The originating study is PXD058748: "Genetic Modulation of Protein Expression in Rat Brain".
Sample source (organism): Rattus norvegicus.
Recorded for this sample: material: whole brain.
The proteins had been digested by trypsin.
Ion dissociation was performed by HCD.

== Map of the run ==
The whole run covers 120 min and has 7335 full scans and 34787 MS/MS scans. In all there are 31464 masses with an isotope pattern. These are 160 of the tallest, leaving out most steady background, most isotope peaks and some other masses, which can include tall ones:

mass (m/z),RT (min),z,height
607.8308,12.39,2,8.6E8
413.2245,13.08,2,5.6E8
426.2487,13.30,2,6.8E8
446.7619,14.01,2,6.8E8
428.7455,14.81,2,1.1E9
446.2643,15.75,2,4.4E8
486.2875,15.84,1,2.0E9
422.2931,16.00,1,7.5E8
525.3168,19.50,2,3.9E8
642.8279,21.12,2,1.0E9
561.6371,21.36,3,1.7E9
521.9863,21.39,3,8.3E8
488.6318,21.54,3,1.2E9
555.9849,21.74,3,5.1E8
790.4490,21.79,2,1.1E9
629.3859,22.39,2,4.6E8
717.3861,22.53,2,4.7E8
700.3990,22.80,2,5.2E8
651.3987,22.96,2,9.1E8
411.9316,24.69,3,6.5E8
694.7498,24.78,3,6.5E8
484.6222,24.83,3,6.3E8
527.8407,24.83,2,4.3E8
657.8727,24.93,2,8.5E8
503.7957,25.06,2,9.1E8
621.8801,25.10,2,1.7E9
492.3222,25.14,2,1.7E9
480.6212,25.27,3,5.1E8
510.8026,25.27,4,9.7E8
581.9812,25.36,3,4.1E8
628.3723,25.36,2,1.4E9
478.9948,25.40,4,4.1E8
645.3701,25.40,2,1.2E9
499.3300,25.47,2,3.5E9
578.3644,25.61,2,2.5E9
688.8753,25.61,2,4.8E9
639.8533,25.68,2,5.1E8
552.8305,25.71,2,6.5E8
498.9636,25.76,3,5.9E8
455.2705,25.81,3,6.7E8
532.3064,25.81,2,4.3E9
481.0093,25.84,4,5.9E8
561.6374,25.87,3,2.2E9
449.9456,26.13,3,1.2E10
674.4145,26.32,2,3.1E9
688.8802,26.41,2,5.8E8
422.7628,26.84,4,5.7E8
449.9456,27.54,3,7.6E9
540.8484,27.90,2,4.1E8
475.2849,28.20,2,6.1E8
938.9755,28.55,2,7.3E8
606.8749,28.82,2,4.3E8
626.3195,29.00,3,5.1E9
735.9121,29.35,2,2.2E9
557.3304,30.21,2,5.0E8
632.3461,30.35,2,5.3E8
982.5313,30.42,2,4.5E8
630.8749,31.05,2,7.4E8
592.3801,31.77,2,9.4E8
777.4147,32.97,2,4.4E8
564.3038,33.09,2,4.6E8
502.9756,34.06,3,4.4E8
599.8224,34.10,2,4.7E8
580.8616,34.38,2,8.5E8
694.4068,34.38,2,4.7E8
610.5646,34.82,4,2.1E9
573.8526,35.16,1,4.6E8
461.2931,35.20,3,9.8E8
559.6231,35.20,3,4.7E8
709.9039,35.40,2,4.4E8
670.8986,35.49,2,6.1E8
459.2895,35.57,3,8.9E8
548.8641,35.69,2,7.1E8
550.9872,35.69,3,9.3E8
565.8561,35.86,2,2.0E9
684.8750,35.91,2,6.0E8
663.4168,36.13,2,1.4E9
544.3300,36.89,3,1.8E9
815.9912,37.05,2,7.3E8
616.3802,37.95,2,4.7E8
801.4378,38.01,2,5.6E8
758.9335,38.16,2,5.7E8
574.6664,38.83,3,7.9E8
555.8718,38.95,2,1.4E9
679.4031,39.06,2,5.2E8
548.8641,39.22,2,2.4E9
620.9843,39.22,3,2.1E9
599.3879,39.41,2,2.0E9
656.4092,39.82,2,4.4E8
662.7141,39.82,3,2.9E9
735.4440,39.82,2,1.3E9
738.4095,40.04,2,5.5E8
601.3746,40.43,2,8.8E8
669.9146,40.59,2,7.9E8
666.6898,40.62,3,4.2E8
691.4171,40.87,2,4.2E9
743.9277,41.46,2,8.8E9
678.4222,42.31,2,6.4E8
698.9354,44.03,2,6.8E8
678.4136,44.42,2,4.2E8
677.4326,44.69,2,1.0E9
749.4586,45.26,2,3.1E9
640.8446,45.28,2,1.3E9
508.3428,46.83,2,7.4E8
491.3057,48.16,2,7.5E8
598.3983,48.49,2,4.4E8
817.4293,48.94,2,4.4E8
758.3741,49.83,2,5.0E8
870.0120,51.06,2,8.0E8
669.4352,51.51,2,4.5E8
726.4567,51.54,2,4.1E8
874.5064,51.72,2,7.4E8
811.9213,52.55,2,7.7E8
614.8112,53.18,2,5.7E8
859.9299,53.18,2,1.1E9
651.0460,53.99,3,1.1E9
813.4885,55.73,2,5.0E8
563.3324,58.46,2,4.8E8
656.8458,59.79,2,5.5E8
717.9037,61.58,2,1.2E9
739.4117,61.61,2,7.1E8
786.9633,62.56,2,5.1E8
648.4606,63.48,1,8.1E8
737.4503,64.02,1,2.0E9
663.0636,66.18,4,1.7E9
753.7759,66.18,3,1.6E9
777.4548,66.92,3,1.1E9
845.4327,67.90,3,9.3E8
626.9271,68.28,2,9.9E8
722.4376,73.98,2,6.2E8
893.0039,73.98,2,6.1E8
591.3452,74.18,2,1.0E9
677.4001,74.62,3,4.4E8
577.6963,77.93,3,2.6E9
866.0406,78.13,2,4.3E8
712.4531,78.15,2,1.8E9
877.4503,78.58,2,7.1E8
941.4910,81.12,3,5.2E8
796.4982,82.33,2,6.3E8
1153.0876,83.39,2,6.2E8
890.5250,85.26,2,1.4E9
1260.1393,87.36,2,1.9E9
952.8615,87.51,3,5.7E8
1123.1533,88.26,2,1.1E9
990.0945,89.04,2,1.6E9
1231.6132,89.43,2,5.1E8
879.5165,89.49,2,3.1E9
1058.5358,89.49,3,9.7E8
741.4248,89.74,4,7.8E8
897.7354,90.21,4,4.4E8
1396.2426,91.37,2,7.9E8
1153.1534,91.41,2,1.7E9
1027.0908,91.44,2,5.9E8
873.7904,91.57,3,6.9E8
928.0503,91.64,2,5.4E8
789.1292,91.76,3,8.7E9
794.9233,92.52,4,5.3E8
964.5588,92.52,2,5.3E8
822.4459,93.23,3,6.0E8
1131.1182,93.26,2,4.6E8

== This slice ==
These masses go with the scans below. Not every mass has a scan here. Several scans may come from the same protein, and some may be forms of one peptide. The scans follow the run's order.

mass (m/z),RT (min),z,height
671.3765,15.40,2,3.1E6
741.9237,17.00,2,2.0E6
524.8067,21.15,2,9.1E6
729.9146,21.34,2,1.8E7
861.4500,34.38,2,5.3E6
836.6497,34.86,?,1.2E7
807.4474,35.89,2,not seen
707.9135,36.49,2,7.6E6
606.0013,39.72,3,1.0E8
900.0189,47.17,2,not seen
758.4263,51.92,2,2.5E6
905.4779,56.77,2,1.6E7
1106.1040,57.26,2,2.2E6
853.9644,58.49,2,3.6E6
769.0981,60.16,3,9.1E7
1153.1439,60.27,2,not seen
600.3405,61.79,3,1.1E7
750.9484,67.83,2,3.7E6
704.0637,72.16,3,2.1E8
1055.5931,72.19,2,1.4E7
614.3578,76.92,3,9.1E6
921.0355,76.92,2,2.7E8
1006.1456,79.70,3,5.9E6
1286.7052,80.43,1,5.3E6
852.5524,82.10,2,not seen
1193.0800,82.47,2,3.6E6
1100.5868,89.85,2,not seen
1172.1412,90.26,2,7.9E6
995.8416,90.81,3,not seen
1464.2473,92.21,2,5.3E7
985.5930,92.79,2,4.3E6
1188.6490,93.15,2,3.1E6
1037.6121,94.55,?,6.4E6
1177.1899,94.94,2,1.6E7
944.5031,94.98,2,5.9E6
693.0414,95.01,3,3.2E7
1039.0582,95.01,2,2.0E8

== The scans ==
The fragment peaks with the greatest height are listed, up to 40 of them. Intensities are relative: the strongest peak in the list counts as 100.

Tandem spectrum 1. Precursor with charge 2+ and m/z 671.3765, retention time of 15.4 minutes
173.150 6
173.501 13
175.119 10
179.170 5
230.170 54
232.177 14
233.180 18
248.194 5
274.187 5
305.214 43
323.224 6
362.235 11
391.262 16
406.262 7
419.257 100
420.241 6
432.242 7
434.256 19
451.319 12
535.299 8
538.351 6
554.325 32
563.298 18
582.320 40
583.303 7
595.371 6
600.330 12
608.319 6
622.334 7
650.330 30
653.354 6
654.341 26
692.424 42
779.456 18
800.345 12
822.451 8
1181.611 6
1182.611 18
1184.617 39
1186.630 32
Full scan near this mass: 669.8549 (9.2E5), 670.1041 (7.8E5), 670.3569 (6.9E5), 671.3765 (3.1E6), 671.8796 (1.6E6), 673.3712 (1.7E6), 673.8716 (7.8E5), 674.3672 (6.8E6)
Ion assignments: 305.214 tag ion, 406.262 a1, 434.256 b1, 451.319 y1, 535.299 a2, 538.351 y2, 563.298 b2, 595.371 y3, 622.334 a3, 650.330 b3, 692.424 y4, 779.456 y5
Best hit: [TMTpro]-EESPGSK[TMTpro]
Confidence: 99%
From: Family with sequence similarity 171, member B (Fam171b, D3ZTG3)

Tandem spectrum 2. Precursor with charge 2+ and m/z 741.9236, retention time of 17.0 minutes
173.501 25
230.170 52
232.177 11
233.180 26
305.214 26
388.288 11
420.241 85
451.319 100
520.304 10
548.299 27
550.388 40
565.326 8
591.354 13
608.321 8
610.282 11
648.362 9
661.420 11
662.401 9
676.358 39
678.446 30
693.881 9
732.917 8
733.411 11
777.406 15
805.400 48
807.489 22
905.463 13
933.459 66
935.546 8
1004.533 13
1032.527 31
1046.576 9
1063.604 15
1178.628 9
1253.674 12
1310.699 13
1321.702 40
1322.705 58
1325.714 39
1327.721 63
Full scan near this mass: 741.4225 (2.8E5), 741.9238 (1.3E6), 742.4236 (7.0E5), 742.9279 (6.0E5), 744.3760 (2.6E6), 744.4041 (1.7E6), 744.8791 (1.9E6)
Ion assignments: 305.214 tag ion, 420.241 b1, 451.319 y1, 520.304 a2, 548.299 b2, 550.388 y2, 648.362 a3, 661.420 y3-17, 676.358 b3, 678.446 y3, 732.917 p-18^2+, 733.411 p-17^2+, 777.406 a4, 805.400 b4, 807.489 y4, 905.463 a5, 933.459 b5, 935.546 y5, 1004.533 a6, 1032.527 b6, 1046.576 y6-17, 1063.604 y6
Best hit: [TMTpro]-DQQEQVK[TMTpro]
Confidence: 99%
From: Ryanodine receptor 2 (Ryr2, B0LPN4) (or a close relative)

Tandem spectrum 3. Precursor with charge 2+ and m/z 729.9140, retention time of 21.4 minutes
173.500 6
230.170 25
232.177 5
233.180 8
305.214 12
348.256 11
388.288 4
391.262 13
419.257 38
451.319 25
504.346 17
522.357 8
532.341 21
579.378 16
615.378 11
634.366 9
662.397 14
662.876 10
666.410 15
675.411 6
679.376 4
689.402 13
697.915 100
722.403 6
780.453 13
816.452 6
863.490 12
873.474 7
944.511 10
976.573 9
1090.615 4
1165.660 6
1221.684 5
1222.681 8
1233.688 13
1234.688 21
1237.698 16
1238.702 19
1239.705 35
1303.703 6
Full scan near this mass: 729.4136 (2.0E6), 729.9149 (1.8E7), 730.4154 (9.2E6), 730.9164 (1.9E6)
Ion assignments: 305.214 tag ion, 391.262 a1, 419.257 b1, 451.319 y1, 504.346 a2, 522.357 y2, 532.341 b2, 579.378 y3, 615.378 b3-64, 666.410 y4, 679.376 b3, 697.915 p-64^2+, 780.453 y5, 816.452 b5-64, 863.490 y6-64, 873.474 b6-64, 944.511 b7-64, 976.573 y7-64
Best hit: [TMTpro]-NLM[Oxidation]NSGAK[TMTpro]
Confidence: 99%
From: Unconventional myosin-Va (Myo5a, Q9QYF3)

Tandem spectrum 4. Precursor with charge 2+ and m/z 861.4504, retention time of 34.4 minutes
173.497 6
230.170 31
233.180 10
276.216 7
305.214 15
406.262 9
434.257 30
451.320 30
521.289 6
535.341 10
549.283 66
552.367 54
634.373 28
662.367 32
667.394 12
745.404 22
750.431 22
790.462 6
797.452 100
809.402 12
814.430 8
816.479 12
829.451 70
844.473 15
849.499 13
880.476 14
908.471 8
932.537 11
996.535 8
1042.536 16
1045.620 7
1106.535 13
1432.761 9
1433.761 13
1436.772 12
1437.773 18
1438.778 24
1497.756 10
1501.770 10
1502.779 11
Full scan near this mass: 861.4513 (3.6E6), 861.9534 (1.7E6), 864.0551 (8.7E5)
Ion assignments: 305.214 tag ion, 406.262 a1, 434.257 b1, 451.320 y1, 521.289 a2, 535.341 y2-17, 549.283 b2, 552.367 y2, 634.373 a3, 662.367 b3, 667.394 y3, 745.404 b4-64, 750.431 y4-64, 809.402 b4, 814.430 y4, 829.451 p-64^2+, 844.473 b5-64, 849.499 y5-64, 880.476 a5, 908.471 b5, 996.535 y6-64, 1106.535 b7-64
Best hit: [TMTpro]-EDIM[Oxidation]VM[Oxidation]DTK[TMTpro]
Confidence: 99%
From: Inositol 1,4,5-trisphosphate-gated calcium channel ITPR1 (Itpr1, P29994)

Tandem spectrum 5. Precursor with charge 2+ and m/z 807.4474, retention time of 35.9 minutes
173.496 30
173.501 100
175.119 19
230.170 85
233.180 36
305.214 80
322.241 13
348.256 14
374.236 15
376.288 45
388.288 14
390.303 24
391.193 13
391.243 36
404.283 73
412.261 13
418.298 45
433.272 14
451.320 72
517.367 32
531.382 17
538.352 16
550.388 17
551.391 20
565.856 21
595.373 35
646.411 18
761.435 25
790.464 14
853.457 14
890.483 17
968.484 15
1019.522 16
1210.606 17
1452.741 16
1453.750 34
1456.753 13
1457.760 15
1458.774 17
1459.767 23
Ion assignments: 305.214 tag ion, 376.288 a1, 404.283 b1, 451.320 y1, 517.367 b2, 538.352 y2, 595.373 y3, 646.411 b3, 761.435 b4, 853.457 y5, 890.483 b5, 968.484 y6, 1019.522 b6, 1210.606 y8
Best hit: [TMTpro]-VLEDEEGSK[TMTpro]
Confidence: 99%
From: Ribosomal RNA-processing protein 42 (Exosc7, A0ABK0M8G9)

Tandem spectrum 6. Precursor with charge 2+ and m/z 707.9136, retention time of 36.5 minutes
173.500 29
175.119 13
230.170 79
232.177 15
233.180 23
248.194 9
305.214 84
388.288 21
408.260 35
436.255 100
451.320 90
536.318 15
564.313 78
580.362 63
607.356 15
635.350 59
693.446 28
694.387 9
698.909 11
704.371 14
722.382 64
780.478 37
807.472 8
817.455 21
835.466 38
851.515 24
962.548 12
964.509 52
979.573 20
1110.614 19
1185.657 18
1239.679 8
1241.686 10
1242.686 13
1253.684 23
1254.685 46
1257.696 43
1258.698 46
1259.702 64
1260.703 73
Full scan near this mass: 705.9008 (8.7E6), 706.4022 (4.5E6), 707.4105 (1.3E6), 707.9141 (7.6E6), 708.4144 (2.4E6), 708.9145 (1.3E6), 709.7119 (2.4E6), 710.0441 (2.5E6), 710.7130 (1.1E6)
Ion assignments: 305.214 tag ion, 408.260 a1, 436.255 b1, 451.320 y1, 536.318 a2, 564.313 b2, 580.362 y2, 607.356 a3, 635.350 b3, 693.446 y3, 694.387 a4, 698.909 p-18^2+, 704.371 b4-18, 722.382 b4, 780.478 y4, 807.472 a5, 817.455 b5-18, 835.466 b5, 851.515 y5, 962.548 y6-17, 964.509 b6, 979.573 y6
Best hit: [TMTpro]-MQASIEK[TMTpro]
Confidence: 99%
From: Nucleophosmin (Npm1, P13084)

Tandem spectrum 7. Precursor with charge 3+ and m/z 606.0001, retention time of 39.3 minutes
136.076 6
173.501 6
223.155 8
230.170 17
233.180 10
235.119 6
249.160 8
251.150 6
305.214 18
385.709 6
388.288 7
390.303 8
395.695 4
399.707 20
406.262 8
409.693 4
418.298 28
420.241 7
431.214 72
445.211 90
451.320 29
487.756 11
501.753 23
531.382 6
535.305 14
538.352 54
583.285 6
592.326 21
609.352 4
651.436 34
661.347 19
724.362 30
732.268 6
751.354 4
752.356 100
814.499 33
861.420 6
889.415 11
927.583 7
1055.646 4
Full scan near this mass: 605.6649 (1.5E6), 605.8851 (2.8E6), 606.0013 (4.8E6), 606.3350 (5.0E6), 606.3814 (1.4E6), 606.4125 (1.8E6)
Ion assignments: 136.076 imm Y, 223.155 int. HL-28, 251.150 int. HL, 305.214 tag ion, 406.262 b1, 445.211 b5^2+, 451.320 y1, 501.753 b6^2+, 535.305 b2, 538.352 y2, 583.285 b7^2+, 592.326 b3, 651.436 y3, 724.362 a4, 752.356 b4, 814.499 y4, 861.420 a5, 889.415 b5, 927.583 y5
Best hit: [TMTpro]-TEGC[Carbamidomethyl]HLYLSK[TMTpro]
Confidence: 99%
From: Adenylyl cyclase-associated protein 2 (Cap2, P52481)

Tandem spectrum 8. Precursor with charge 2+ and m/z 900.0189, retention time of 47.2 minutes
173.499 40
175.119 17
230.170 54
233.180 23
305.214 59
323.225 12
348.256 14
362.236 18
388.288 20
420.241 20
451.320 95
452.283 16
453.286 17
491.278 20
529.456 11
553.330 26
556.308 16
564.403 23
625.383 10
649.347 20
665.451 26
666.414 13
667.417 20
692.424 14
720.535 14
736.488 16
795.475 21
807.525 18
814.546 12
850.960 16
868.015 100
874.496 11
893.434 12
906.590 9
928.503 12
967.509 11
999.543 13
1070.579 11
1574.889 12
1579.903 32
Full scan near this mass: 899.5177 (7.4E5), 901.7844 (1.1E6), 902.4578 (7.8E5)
Ion assignments: 305.214 tag ion, 362.236 b1, 451.320 y1, 491.278 b2, 564.403 y2, 649.347 b4, 665.451 y3, 736.488 y4, 807.525 y5, 868.015 p-64^2+, 893.434 b6, 906.590 y6, 928.503 b7-64, 999.543 b8-64, 1070.579 b9-64
Best hit: [TMTpro]-GETGPM[Oxidation]VAATLK[TMTpro]
Confidence: 90%
From: Ryanodine receptor 2 (Ryr2, B0LPN4)

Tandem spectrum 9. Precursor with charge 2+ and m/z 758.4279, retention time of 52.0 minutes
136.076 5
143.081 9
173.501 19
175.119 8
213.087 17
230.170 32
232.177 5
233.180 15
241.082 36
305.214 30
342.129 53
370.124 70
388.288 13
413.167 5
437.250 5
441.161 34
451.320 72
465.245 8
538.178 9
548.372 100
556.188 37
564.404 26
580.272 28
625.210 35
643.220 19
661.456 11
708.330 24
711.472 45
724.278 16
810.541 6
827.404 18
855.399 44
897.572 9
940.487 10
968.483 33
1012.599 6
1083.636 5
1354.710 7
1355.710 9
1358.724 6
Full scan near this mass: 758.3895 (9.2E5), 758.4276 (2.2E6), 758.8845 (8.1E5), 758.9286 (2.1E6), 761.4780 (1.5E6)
Ion assignments: 305.214 tag ion, 437.250 a1, 451.320 y1, 465.245 b1, 548.372 y2, 580.272 b2, 661.456 y3, 708.330 b3, 827.404 a4, 855.399 b4, 940.487 a5, 968.483 b5
Best hit: [TMTpro]-C[Carbamidomethyl]DQFLPK[TMTpro]
Confidence: 99%
From: Neuregulin 3 (Nrg3, A0A8I5Y1H8)

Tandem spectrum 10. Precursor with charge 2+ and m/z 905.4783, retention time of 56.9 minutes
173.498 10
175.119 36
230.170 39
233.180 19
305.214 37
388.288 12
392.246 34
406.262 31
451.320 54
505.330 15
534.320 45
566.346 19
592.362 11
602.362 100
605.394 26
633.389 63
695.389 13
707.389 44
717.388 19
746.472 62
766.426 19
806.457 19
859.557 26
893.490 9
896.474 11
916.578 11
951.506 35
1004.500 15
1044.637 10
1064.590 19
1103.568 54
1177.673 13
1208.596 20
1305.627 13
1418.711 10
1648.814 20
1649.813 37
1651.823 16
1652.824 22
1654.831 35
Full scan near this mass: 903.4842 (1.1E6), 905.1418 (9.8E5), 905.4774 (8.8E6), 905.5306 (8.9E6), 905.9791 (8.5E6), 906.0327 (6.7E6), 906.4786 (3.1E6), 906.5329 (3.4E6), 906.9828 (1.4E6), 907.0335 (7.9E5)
Ion assignments: 175.119 y1, 305.214 tag ion, 392.246 b1, 505.330 b2, 592.362 b3, 602.362 y5, 707.389 b4, 717.388 y6, 806.457 b5, 893.490 b6, 896.474 p-18^2+, 1004.500 y9, 1103.568 y10, 1208.596 b9, 1305.627 y12, 1418.711 y13
Best hit: [TMTpro]-SLSDVSAEDVQSLR
Confidence: 99%
From: LIM domain 7 (Lmo7, A0ABK0LP56)

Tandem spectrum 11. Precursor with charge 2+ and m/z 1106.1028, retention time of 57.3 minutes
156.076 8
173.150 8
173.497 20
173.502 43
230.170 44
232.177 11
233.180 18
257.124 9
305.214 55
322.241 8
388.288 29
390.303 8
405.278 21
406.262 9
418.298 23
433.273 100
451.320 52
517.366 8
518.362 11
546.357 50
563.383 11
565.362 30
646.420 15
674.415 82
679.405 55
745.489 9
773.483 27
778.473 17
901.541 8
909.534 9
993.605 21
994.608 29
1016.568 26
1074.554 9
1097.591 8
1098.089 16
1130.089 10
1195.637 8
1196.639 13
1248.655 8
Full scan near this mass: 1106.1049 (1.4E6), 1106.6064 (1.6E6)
Ion assignments: 305.214 tag ion, 405.278 a1, 433.273 b1, 451.320 y1, 518.362 a2, 546.357 b2, 565.362 y2, 646.420 a3, 674.415 b3, 679.405 y3, 745.489 a4, 773.483 b4, 778.473 y4, 901.541 b5, 1016.568 b6, 1097.591 p-17^2+, 1098.089 p-17^2+ 13C, 1195.637 y8
Best hit: [TMTpro]-QLQVQDSGSWVNNK[TMTpro]
Confidence: 99%
From: S-phase cyclin A-associated protein in the ER (Scaper, A0ABK0M1U7)

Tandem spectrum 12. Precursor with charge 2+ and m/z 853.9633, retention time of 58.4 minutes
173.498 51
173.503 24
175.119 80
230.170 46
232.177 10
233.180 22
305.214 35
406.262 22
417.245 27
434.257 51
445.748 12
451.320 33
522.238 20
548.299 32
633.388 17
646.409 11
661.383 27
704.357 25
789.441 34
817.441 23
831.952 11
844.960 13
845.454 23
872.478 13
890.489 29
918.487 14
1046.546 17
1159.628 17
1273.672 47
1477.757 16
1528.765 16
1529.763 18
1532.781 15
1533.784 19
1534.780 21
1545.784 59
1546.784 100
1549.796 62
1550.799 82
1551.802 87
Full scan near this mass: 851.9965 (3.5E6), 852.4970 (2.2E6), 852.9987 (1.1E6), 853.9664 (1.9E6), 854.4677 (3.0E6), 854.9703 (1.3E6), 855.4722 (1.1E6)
Ion assignments: 175.119 y1, 305.214 tag ion, 406.262 a1, 417.245 y3, 434.257 b1, 548.299 b2, 633.388 a3, 661.383 b3, 704.357 y6, 789.441 b4, 817.441 y7, 844.960 p-18^2+, 845.454 p-17^2+, 872.478 b5-18, 890.489 b5, 918.487 y8, 1046.546 y9, 1159.628 y10, 1273.672 y11
Best hit: [TMTpro]-ENLQTLGTEIER
Confidence: 99%
From: Ccdc186 (Ccdc186, A0ABZ3NNW6)

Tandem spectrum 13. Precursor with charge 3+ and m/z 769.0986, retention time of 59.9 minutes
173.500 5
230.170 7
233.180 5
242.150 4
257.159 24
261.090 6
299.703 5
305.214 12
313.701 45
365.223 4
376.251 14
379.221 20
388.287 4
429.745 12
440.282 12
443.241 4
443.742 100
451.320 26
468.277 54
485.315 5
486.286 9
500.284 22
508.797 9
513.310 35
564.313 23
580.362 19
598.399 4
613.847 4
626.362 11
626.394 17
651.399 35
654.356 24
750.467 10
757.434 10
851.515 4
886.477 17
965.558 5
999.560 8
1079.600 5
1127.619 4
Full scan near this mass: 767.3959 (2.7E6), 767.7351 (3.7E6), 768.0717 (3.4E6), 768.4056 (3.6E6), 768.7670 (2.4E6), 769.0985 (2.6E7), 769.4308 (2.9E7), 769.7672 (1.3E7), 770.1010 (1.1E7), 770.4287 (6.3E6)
Ion assignments: 242.150 int. IQ, 257.159 b2^2+, 261.090 int. ME, 305.214 tag ion, 313.701 b3^2+, 376.251 b1, 379.221 b4^2+, 443.742 b5^2+, 451.320 y1, 485.315 a2, 500.284 b6^2+, 513.310 b2, 564.313 b7^2+, 580.362 y2, 598.399 a3, 613.847 b8^2+, 626.394 b3, 651.399 y3, 750.467 y4, 757.434 b4, 851.515 y5, 886.477 b5, 965.558 y7, 999.560 b6, 1079.600 y8, 1127.619 b7
Best hit: [TMTpro]-AHLMEIQVNGGTVAEK[TMTpro]
Confidence: 99%
From: Large ribosomal subunit protein uL3 (Rpl3, P21531)

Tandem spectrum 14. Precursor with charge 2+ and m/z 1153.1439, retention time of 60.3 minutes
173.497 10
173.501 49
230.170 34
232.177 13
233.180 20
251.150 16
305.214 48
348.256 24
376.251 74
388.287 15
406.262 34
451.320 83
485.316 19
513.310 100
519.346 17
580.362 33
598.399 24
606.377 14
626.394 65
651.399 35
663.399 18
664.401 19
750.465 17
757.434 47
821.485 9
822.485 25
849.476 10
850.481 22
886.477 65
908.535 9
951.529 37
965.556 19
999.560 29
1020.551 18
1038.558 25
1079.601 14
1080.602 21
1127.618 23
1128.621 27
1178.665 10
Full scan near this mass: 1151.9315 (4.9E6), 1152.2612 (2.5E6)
The same neutral mass as scan 13, at another charge and at about the same time. Recurring here: that scan's b6, b7, y1, y2, y3, y4, y7 and y8.
Ion assignments: 251.150 int. HL, 305.214 tag ion, 348.256 a1, 376.251 b1, 451.320 y1, 485.316 a2, 513.310 b2, 580.362 y2, 598.399 a3, 626.394 b3, 651.399 y3, 750.465 y4, 757.434 b4, 886.477 b5, 908.535 y6, 965.556 y7, 999.560 b6, 1079.601 y8, 1127.618 b7, 1128.621 b7 13C, 1178.665 y9
Best hit: [TMTpro]-AHLMEIQVNGGTVAEK[TMTpro]
Confidence: 99%
From: Large ribosomal subunit protein uL3 (Rpl3, P21531)

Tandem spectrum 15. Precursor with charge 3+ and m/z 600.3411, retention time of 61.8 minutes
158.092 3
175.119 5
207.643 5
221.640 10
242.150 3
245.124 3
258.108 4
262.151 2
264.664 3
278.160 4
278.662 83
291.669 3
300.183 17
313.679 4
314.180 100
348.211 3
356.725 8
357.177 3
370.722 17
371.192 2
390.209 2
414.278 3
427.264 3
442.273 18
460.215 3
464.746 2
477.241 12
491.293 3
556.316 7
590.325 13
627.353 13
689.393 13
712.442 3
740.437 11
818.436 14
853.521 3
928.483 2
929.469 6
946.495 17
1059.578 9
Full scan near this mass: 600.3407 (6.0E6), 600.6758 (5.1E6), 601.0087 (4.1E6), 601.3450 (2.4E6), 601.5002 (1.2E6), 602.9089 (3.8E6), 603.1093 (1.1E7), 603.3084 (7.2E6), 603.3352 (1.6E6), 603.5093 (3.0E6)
Ion assignments: 158.092 y1-17, 175.119 y1, 221.640 b1^2+, 242.150 int. IQ, 245.124 y2-17, 258.108 int. QE, 262.151 y2, 278.662 b2^2+, 314.180 b3^2+, 357.177 int. QEV, 370.722 b4^2+, 371.192 int. IQE, 390.209 y3, 414.278 a1, 427.264 b5^2+, 442.273 b1, 460.215 y4-17, 464.746 y8-18^2+, 477.241 y4, 491.293 b6^2+, 556.316 b2, 590.325 y5, 627.353 b3, 689.393 y6, 712.442 a4, 740.437 b4, 818.436 y7, 853.521 b5, 928.483 y8-18, 929.469 y8-17, 946.495 y8, 1059.578 y9
Best hit: [TMTpro]-HNALIQEVISQSR
Confidence: 99%
From: Cullin 2 (Cul2, D4A0H4)

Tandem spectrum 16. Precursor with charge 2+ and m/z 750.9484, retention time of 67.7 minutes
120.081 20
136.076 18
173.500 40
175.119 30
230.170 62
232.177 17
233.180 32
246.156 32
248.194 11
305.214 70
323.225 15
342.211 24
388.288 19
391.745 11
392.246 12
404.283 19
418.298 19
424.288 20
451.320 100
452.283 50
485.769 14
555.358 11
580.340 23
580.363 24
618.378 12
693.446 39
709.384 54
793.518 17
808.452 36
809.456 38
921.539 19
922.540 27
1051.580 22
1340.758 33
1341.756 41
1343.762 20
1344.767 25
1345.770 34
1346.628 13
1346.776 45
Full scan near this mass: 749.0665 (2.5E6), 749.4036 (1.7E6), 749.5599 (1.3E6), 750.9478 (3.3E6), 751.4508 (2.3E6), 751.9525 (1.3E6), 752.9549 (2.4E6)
Ion assignments: 120.081 imm F, 305.214 tag ion, 424.288 a1, 451.320 y1, 452.283 b1, 580.340 b2, 580.363 y2, 693.446 y3, 709.384 b3, 808.452 b4, 921.539 b5
Best hit: [TMTpro]-FQEVLEK[TMTpro]
Confidence: 98%
From: T-complex 11 like 1 (Tcp11l1, A0A8I5ZPS2)

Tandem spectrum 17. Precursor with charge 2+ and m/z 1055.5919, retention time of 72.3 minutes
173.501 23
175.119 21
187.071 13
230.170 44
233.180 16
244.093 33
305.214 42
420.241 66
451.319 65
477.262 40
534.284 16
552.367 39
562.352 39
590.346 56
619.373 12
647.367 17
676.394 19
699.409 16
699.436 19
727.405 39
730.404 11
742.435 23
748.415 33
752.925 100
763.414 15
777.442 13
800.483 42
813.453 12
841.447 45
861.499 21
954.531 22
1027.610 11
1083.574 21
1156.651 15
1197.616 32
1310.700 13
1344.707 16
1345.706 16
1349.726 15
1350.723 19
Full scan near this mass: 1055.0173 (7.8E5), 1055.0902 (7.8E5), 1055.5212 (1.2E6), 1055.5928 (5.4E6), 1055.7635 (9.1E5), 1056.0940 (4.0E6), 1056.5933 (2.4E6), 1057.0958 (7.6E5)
Ion assignments: 244.093 int. EN, 305.214 tag ion, 420.241 b1, 451.319 y1, 477.262 b2, 552.367 y2, 562.352 a3, 590.346 b3, 699.409 a4, 699.436 y3, 727.405 b4, 800.483 y4, 813.453 a5, 841.447 b5, 954.531 b6, 1027.610 y6, 1083.574 b7, 1156.651 y7, 1197.616 b8, 1310.700 b9
Best hit: [TMTpro]-DGIHNLENITFTK[TMTpro]
Confidence: 99%
From: Proteasome subunit beta type-2 (Psmb2, P40307)

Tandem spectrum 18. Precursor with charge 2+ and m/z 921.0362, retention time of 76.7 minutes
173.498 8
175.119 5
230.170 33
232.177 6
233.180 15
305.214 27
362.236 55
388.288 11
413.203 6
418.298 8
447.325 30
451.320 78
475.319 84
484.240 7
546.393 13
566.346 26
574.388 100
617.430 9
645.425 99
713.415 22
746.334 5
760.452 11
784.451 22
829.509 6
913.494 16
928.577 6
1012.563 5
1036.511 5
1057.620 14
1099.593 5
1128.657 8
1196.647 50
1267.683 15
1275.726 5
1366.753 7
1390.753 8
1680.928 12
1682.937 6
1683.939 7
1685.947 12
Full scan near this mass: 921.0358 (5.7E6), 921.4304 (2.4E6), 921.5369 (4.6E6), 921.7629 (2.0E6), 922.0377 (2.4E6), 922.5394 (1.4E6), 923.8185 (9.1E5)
Ion assignments: 305.214 tag ion, 362.236 b1, 413.203 int. PSVE, 447.325 a2, 451.320 y1, 475.319 b2, 484.240 int. PSVEA, 546.393 a3, 566.346 y2, 574.388 b3, 617.430 a4, 645.425 b4, 713.415 y3, 784.451 y4, 829.509 b6, 913.494 y5, 928.577 b7, 1012.563 y6, 1057.620 b8, 1099.593 y7, 1128.657 b9, 1196.647 y8, 1267.683 y9, 1275.726 b10, 1366.753 y10, 1390.753 b11
Best hit: [TMTpro]-GIVAPSVEAFDK[TMTpro]
Confidence: 99%
From: Adenylyl cyclase-associated protein 2 (Cap2, P52481)

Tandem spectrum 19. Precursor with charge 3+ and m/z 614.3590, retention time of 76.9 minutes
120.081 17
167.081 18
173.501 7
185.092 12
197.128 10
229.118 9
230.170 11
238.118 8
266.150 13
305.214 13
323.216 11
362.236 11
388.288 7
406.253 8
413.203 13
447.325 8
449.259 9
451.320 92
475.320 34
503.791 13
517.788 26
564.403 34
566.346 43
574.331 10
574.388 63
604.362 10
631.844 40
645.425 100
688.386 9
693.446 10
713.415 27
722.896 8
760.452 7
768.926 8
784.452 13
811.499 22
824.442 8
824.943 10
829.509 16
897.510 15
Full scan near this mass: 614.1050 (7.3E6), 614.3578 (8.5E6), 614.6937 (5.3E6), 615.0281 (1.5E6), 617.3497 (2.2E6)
Same neutral mass as scan 18, at another charge and at about the same time. The peaks in common include that scan's b2, b3, b4, b6, y1, y2, y3 and y4.
Ion assignments: 120.081 imm F, 167.081 int. PS-18, 185.092 int. PS, 229.118 int. VE, 305.214 tag ion, 362.236 b1, 413.203 int. PSVE, 447.325 a2, 451.320 y1, 475.320 b2, 566.346 y2, 574.388 b3, 645.425 b4, 713.415 y3, 784.452 y4, 811.499 b6-18, 829.509 b6
Best hit: [TMTpro]-GIVAPSVEAFDK[TMTpro]
Confidence: 99%
From: Adenylyl cyclase-associated protein 2 (Cap2, P52481)

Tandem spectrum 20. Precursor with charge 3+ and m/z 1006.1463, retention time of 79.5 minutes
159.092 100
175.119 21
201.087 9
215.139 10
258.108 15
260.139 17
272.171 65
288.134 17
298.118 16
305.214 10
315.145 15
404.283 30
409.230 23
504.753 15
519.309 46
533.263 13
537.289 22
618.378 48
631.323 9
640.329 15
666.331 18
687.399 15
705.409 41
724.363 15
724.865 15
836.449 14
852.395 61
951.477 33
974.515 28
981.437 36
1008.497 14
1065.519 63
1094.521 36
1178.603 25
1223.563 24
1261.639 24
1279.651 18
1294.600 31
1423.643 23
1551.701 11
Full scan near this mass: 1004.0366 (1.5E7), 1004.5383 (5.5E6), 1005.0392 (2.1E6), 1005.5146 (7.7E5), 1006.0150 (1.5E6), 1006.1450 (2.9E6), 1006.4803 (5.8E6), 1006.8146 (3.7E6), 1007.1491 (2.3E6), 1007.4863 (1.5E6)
Ion assignments: 159.092 imm W, 175.119 y1, 201.087 int. EA, 215.139 int. LT, 258.108 int. QE, 260.139 int. TW-28, 272.171 y2, 288.134 int. TW, 305.214 tag ion, 315.145 int. WQ, 404.283 b1, 409.230 y3, 519.309 b2, 537.289 y4, 618.378 b3, 666.331 y5, 687.399 b4-18, 705.409 b4, 836.449 b5, 852.395 y7, 951.477 b6, 981.437 y8, 1008.497 b7, 1065.519 b8, 1094.521 y9, 1178.603 b9, 1223.563 y10, 1261.639 b10-18, 1279.651 b10, 1294.600 y11, 1423.643 y12, 1551.701 y13
Best hit: [TMTpro]-VDVSMDGGLTWQEAELEGEEQHPR
Confidence: 99%
From: Sulfite oxidase, mitochondrial (Suox, Q07116)

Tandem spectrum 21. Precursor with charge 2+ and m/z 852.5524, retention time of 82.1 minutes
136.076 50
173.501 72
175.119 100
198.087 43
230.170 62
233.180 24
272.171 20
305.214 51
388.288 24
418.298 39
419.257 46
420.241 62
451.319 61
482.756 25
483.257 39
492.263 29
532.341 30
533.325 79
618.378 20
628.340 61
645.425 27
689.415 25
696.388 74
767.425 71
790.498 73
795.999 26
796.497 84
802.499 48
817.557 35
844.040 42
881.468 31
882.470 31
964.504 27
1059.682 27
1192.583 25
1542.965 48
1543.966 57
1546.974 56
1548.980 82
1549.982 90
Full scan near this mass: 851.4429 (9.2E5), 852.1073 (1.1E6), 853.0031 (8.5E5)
Ion assignments: 175.119 y1, 272.171 y2, 305.214 tag ion, 419.257 b1, 532.341 b2, 645.425 b3, 817.557 y4, 844.040 p-17^2+, 1059.682 y6
Best hit: [TMTpro]-NLILELK[TMTpro]PR
Confidence: 99%
From: Unconventional myosin-Va (Myo5a, Q9QYF3)

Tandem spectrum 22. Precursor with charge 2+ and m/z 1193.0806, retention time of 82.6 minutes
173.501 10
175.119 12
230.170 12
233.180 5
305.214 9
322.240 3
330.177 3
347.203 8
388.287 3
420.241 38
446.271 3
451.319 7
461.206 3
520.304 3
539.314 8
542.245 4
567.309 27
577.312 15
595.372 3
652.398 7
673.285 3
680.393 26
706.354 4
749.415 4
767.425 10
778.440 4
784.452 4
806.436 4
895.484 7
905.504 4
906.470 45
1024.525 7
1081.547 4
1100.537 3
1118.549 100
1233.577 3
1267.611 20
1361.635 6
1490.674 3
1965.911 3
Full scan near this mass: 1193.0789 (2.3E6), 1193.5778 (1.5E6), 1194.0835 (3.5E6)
Ion assignments: 175.119 y1, 305.214 tag ion, 330.177 y3-17, 347.203 y3, 420.241 b1, 446.271 y4, 461.206 int. SIEM, 539.314 a2, 542.245 int. PDSIE, 567.309 b2, 577.312 y5, 652.398 a3, 673.285 int. PDSIEM, 680.393 b3, 706.354 y6, 749.415 b4-18, 767.425 b4, 895.484 b5, 906.470 y8, 1024.525 b6, 1081.547 b7, 1100.537 y10-18, 1118.549 y10, 1233.577 y11, 1267.611 b9, 1361.635 y13, 1490.674 y14, 1965.911 y18
Best hit: [TMTpro]-DFLSQEGADPDSIEMVATR
Confidence: 99%
From: Laminin subunit beta-2 (Lamb2, P15800)

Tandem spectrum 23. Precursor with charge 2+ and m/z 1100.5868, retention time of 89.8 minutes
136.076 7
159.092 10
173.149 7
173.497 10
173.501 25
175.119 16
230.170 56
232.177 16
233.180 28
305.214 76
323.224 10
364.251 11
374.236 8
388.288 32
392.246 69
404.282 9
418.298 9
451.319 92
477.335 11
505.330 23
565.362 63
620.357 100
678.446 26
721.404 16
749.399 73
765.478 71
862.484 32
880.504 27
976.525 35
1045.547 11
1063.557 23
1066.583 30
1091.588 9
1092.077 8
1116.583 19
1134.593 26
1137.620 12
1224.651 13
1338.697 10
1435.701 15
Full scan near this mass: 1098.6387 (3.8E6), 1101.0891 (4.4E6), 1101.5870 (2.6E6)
Ion assignments: 159.092 imm W, 305.214 tag ion, 364.251 a1, 392.246 b1, 451.319 y1, 477.335 a2, 505.330 b2, 565.362 y2, 620.357 b3, 678.446 y3, 721.404 a4, 749.399 b4, 765.478 y4, 862.484 b5, 880.504 y5, 976.525 b6, 1045.547 b7-18, 1063.557 b7, 1066.583 y6, 1091.588 p-18^2+, 1092.077 p-17^2+, 1116.583 b8-18, 1134.593 b8, 1137.620 y7, 1224.651 y8, 1338.697 y9, 1435.701 b10
Best hit: [TMTpro]-SIDELNSAWDSLNK[TMTpro]
Confidence: 99%
From: Dystonin (Dst, A0A8I5ZQD4)

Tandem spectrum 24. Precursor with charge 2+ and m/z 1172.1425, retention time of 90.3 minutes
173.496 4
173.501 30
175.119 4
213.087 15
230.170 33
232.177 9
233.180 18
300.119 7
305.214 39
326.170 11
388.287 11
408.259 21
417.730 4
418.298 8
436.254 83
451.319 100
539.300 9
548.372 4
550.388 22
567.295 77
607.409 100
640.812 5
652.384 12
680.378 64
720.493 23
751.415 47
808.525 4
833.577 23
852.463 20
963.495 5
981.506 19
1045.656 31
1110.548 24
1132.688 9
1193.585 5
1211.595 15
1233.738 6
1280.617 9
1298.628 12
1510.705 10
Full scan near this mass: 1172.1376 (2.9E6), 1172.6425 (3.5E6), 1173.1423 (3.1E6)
Ion assignments: 213.087 int. PD, 300.119 int. SPD, 305.214 tag ion, 326.170 int. PDL, 408.259 a1, 436.254 b1, 451.319 y1, 539.300 a2, 550.388 y2, 567.295 b2, 607.409 y3, 652.384 a3, 680.378 b3, 720.493 y4, 751.415 b4, 833.577 y5, 852.463 b5, 963.495 b6-18, 981.506 b6, 1045.656 y7, 1110.548 b7, 1132.688 y8, 1193.585 b8-18, 1211.595 b8, 1233.738 y9, 1280.617 b9-18, 1298.628 b9, 1510.705 b11
Best hit: [TMTpro]-MMLATEETSPDLIGVK[TMTpro]
Confidence: 99%
From: Dystonin (Dst, A0A8I5ZQD4)

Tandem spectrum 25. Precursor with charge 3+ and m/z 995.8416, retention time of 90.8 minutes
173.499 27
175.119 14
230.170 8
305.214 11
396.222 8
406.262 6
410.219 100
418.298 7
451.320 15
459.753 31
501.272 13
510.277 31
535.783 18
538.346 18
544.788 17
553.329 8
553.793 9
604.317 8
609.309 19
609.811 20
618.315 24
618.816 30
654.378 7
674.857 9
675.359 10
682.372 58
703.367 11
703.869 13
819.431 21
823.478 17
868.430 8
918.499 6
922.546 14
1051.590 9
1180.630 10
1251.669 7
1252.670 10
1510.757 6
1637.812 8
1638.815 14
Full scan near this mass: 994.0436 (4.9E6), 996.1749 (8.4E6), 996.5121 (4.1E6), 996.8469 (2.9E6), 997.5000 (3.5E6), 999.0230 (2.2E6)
Ion assignments: 175.119 y1, 305.214 tag ion, 406.262 b1, 410.219 b4^2+, 459.753 b5^2+, 501.272 b6-18^2+, 510.277 b6^2+, 538.346 y4, 544.788 b7-18^2+, 553.329 b2, 553.793 b7^2+, 609.309 b8-18^2+, 609.811 b8-18^2+ 13C, 618.315 b8^2+, 618.816 b8^2+ 13C, 654.378 a3, 674.857 b9^2+, 675.359 b9^2+ 13C, 682.372 b3, 703.367 b10^2+, 703.869 b10^2+ 13C, 819.431 b4, 823.478 y7, 918.499 b5, 922.546 y8, 1051.590 y9, 1180.630 y10, 1251.669 y11, 1637.812 y15, 1638.815 y15 13C
Best hit: [TMTpro]-TFEHVTSEIGAEEAEEVGVEHLLR
Confidence: 99%
From: Proteasome 26S subunit, non-ATPase 7 (Psmd7, D4AEH3)

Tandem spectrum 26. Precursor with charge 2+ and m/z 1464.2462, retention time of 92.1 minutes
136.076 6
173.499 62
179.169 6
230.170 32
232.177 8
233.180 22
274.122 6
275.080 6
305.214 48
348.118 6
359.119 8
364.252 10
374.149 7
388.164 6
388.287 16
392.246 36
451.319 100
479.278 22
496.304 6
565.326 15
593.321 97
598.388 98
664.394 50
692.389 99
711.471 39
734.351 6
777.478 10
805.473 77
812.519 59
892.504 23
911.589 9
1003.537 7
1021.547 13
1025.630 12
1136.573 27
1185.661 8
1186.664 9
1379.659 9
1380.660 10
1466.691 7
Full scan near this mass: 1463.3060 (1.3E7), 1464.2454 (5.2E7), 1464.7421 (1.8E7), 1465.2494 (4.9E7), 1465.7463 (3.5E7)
Ion assignments: 136.076 imm Y, 274.122 int. LC[Carbamidomethyl], 275.080 int. C[Carbamidomethyl]N, 305.214 tag ion, 359.119 int. DQD, 364.252 a1, 374.149 int. C[Carbamidomethyl]NV, 388.164 int. LC[Carbamidomethyl]N, 392.246 b1, 451.319 y1, 479.278 b2, 565.326 a3, 593.321 b3, 598.388 y2, 664.394 a4, 692.389 b4, 711.471 y3, 777.478 a5, 805.473 b5, 812.519 y4, 892.504 b6, 911.589 y5, 1003.537 b7-18, 1021.547 b7, 1025.630 y6, 1136.573 b8, 1185.661 y7, 1186.664 y7 13C, 1379.659 b10, 1380.660 b10 13C, 1466.691 b11
Best hit: [TMTpro]-SSNVLSEDQDSYLC[Carbamidomethyl]NVTLFK[TMTpro]
Confidence: 99%
From: V-type proton ATPase subunit C 1 (Atp6v1c1, Q5FVI6)

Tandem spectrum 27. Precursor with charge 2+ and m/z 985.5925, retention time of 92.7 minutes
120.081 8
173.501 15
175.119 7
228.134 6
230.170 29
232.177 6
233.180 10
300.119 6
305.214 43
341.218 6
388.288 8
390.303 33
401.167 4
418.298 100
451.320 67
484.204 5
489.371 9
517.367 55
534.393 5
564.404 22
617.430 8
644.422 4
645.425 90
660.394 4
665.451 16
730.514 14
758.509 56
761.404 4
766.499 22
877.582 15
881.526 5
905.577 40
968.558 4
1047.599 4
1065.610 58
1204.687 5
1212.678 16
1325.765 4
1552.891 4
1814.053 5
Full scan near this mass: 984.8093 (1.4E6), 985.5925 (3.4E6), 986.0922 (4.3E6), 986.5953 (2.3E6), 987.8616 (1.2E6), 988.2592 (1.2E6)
Ion assignments: 120.081 imm F, 228.134 int. VQ, 300.119 int. PSD, 305.214 tag ion, 341.218 int. VQL, 390.303 a1, 401.167 int. PSDT, 418.298 b1, 451.320 y1, 489.371 a2, 517.367 b2, 564.404 y2, 617.430 a3, 645.425 b3, 665.451 y3, 730.514 a4, 758.509 b4, 766.499 y4, 877.582 a5, 881.526 y5, 905.577 b5, 968.558 y6, 1047.599 y7-18, 1065.610 y7, 1204.687 b8, 1212.678 y8, 1325.765 y9, 1552.891 y11
Best hit: [TMTpro]-LVQLFPSDTTLK[TMTpro]
Confidence: 99%
From: Aspartate-beta-hydroxylase (Asph, A0ABK0M848)

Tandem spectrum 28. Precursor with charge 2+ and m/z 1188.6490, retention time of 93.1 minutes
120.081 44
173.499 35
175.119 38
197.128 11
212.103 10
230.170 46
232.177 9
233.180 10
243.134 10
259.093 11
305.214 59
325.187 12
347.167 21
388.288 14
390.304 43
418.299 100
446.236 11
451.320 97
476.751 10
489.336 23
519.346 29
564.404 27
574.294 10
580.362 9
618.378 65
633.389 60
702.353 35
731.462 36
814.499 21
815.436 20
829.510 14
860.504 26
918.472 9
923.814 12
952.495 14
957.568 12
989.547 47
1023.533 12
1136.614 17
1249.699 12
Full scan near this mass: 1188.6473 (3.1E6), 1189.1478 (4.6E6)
Ion assignments: 120.081 imm F, 197.128 int. PV, 212.103 int. NP, 305.214 tag ion, 325.187 int. PVQ, 390.304 a1, 418.299 b1, 451.320 y1, 519.346 b2, 564.404 y2, 633.389 b3, 814.499 y4, 829.510 b5, 957.568 b6
Best hit: [TMTpro]-LTNPVQLDDFDSYIK[TMTpro]
Confidence: 99%
From: Receptor-type tyrosine-protein phosphatase O (Ptpro, A0A8I6AS38)

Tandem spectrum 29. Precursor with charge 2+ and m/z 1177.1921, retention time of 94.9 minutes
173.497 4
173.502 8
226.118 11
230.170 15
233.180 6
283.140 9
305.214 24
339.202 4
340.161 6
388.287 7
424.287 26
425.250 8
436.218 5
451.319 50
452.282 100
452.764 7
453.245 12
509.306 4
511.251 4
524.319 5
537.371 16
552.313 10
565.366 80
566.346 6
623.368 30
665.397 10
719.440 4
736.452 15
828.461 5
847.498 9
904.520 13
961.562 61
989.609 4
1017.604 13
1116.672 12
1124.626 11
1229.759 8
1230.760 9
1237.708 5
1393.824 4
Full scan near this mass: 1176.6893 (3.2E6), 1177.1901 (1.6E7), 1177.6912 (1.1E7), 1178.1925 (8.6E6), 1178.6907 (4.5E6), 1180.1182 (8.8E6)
Ion assignments: 226.118 int. PQ, 283.140 int. PGQ, 305.214 tag ion, 339.202 int. PQI, 340.161 int. PGQG, 424.287 a1, 451.319 y1, 452.282 b1, 453.245 int. PGQGL, 511.251 int. PQIGD, 537.371 a2, 552.313 int. PGQGLV, 565.366 b2, 566.346 y2, 623.368 y3, 719.440 b4, 736.452 y4, 847.498 b5, 904.520 b6, 961.562 y6, 989.609 a7, 1017.604 b7, 1116.672 b8, 1124.626 y7, 1229.759 b9, 1230.760 b9 13C, 1237.708 y8
Best hit: [TMTpro]-FLPGQGLVLYPQIGDK[TMTpro]
Confidence: 99%
From: Ephrin-B2 (Efnb2, A6IWT6)

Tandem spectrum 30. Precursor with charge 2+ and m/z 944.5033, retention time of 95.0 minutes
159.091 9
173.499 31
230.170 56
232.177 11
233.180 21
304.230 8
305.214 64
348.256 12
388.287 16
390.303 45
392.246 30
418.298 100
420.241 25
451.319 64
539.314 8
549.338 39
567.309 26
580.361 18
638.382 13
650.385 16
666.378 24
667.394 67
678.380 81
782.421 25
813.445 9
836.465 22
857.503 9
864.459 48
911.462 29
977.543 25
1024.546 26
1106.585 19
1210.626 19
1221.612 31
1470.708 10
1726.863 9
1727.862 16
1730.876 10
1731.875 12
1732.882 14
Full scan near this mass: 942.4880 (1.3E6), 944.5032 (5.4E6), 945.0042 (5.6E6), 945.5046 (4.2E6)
Ion assignments: 159.091 imm W, 305.214 tag ion, 390.303 a1, 418.298 b1, 451.319 y1, 549.338 b2, 580.361 y2, 650.385 a3, 667.394 y3, 678.380 b3, 782.421 y4, 836.465 a4, 864.459 b4, 911.462 y5, 977.543 b5, 1024.546 y6, 1106.585 b6, 1210.626 y7, 1221.612 b7, 1470.708 y9
Best hit: [TMTpro]-LMEWLEDSEK[TMTpro]
Confidence: 99%
From: Dystonin (Dst, A0A8I5ZQD4)

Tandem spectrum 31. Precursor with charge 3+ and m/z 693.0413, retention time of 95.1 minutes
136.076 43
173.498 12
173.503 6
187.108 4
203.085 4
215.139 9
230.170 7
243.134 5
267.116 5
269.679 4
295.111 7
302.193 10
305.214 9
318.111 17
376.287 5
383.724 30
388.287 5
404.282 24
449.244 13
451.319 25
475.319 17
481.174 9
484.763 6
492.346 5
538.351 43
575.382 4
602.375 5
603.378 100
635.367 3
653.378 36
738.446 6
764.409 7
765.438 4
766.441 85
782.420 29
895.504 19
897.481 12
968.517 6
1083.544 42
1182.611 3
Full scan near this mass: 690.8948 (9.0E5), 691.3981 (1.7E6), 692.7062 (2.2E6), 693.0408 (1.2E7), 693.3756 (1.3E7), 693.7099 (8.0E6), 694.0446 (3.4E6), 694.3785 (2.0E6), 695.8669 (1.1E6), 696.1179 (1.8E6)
Ion assignments: 136.076 imm Y, 203.085 int. MA, 215.139 int. LE-28, 243.134 int. LE, 267.116 int. YM-28, 269.679 y2^2+, 295.111 int. YM, 305.214 tag ion, 318.111 int. MAD, 376.287 a1, 404.282 b1, 451.319 y1, 475.319 b2, 481.174 int. YMAD, 538.351 y2, 575.382 a3, 603.378 b3, 635.367 y3-18, 653.378 y3, 738.446 a4, 764.409 y4-18, 766.441 b4, 782.420 y4, 895.504 y5, 897.481 b5, 968.517 b6, 1083.544 b7, 1182.611 b8
Best hit: [TMTpro]-VAQYMADVLEDSK[TMTpro]
Confidence: 99%
From: V-type proton ATPase subunit C 1 (Atp6v1c1, Q5FVI6)

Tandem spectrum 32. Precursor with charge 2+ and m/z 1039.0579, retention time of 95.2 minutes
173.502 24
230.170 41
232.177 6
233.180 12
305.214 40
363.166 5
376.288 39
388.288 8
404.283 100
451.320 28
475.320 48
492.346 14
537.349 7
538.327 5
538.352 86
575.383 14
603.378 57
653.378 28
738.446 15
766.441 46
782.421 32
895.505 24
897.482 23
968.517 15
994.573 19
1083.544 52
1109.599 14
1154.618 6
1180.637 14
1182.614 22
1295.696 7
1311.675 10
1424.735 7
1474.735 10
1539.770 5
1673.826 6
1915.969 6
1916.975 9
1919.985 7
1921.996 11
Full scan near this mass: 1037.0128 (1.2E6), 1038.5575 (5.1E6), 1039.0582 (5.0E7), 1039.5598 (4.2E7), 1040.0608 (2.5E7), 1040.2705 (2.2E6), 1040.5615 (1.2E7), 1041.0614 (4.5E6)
The same neutral mass as scan 31, in a different charge state and at about the same time. Recurring here: scan 31's b6, b7, b8, y1, y2, y3, y4 and y5.
Ion assignments: 305.214 tag ion, 363.166 int. AQY, 376.288 a1, 404.283 b1, 451.320 y1, 475.320 b2, 538.352 y2, 575.383 a3, 603.378 b3, 653.378 y3, 738.446 a4, 766.441 b4, 782.421 y4, 895.505 y5, 897.482 b5, 968.517 b6, 994.573 y6, 1083.544 b7, 1109.599 y7, 1154.618 a8, 1180.637 y8, 1182.614 b8, 1295.696 b9, 1311.675 y9, 1424.735 b10, 1474.735 y10, 1539.770 b11, 1673.826 y12
Best hit: [TMTpro]-VAQYMADVLEDSK[TMTpro]
Confidence: 99%
From: V-type proton ATPase subunit C 1 (Atp6v1c1, Q5FVI6)

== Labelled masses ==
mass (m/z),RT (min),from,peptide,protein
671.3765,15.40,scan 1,[TMTpro]-EESPGSK[TMTpro],Fam171b
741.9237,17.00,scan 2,[TMTpro]-DQQEQVK[TMTpro],Ryr2 (or a close relative)
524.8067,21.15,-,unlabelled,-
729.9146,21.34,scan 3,[TMTpro]-NLM[Oxidation]NSGAK[TMTpro],Myo5a
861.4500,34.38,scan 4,[TMTpro]-EDIM[Oxidation]VM[Oxidation]DTK[TMTpro],Itpr1
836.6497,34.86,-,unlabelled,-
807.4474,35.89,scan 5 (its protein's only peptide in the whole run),[TMTpro]-VLEDEEGSK[TMTpro],Exosc7 (rests on one peptide)
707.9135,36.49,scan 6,[TMTpro]-MQASIEK[TMTpro],Npm1
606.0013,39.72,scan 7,[TMTpro]-TEGC[Carbamidomethyl]HLYLSK[TMTpro],Cap2
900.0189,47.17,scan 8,[TMTpro]-GETGPM[Oxidation]VAATLK[TMTpro],Ryr2
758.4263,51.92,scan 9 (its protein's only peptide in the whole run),[TMTpro]-C[Carbamidomethyl]DQFLPK[TMTpro],Nrg3 (rests on one peptide)
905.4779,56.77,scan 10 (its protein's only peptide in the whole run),[TMTpro]-SLSDVSAEDVQSLR,Lmo7 (rests on one peptide)
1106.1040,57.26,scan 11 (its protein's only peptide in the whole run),[TMTpro]-QLQVQDSGSWVNNK[TMTpro],Scaper (rests on one peptide)
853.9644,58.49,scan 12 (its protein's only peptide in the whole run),[TMTpro]-ENLQTLGTEIER,Ccdc186 (rests on one peptide)
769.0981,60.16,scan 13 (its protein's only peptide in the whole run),[TMTpro]-AHLMEIQVNGGTVAEK[TMTpro],Rpl3 (rests on one peptide)
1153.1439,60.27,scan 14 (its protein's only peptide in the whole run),[TMTpro]-AHLMEIQVNGGTVAEK[TMTpro],Rpl3 (rests on one peptide)
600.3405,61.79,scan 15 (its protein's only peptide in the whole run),[TMTpro]-HNALIQEVISQSR,Cul2 (rests on one peptide)
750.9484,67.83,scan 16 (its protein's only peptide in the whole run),[TMTpro]-FQEVLEK[TMTpro],Tcp11l1 (rests on one peptide)
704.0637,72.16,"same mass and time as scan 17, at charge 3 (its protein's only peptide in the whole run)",[TMTpro]-DGIHNLENITFTK[TMTpro],Psmb2 (rests on one peptide)
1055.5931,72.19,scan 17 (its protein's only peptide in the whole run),[TMTpro]-DGIHNLENITFTK[TMTpro],Psmb2 (rests on one peptide)
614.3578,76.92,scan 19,[TMTpro]-GIVAPSVEAFDK[TMTpro],Cap2
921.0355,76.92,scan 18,[TMTpro]-GIVAPSVEAFDK[TMTpro],Cap2
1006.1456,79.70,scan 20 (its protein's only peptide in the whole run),[TMTpro]-VDVSMDGGLTWQEAELEGEEQHPR,Suox (rests on one peptide)
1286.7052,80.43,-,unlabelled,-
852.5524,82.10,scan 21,[TMTpro]-NLILELK[TMTpro]PR,Myo5a
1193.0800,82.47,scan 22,[TMTpro]-DFLSQEGADPDSIEMVATR,Lamb2
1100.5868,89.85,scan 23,[TMTpro]-SIDELNSAWDSLNK[TMTpro],Dst
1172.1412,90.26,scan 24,[TMTpro]-MMLATEETSPDLIGVK[TMTpro],Dst
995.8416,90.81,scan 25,[TMTpro]-TFEHVTSEIGAEEAEEVGVEHLLR,Psmd7
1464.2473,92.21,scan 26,[TMTpro]-SSNVLSEDQDSYLC[Carbamidomethyl]NVTLFK[TMTpro],Atp6v1c1
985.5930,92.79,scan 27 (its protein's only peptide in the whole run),[TMTpro]-LVQLFPSDTTLK[TMTpro],Asph (rests on one peptide)
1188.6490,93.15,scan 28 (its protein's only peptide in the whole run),[TMTpro]-LTNPVQLDDFDSYIK[TMTpro],Ptpro (rests on one peptide)
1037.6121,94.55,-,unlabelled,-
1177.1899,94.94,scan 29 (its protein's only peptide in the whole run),[TMTpro]-FLPGQGLVLYPQIGDK[TMTpro],Efnb2 (rests on one peptide)
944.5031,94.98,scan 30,[TMTpro]-LMEWLEDSEK[TMTpro],Dst
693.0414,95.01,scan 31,[TMTpro]-VAQYMADVLEDSK[TMTpro],Atp6v1c1
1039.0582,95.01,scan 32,[TMTpro]-VAQYMADVLEDSK[TMTpro],Atp6v1c1

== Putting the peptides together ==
- Scans 2 and 8: 2 peptides of Ryanodine receptor 2 (Ryr2, B0LPN4). These scans cover residues 3737-3748 and 4863-4869 of its 4955 residues. 1 of the peptides could also come from a close relative.
- Scans 3 and 21: 2 peptides of Unconventional myosin-Va (Myo5a, Q9QYF3). These scans cover residues 1463-1471 and 1707-1714 of its 1828 residues.
- Scans 7, 18 and 19: 2 peptides of Adenylyl cyclase-associated protein 2 (Cap2, P52481). These scans cover residues 41-52 and 416-425 of its 477 residues.
- Scans 23, 24 and 30: 3 peptides of Dystonin (Dst, A0A8I5ZQD4). These scans cover residues 5330-5345, 6333-6346 and 6809-6818 of its 7701 residues.
- Scans 26, 31 and 32: 2 peptides of V-type proton ATPase subunit C 1 (Atp6v1c1, Q5FVI6). These scans cover residues 72-84 and 212-231 of its 382 residues.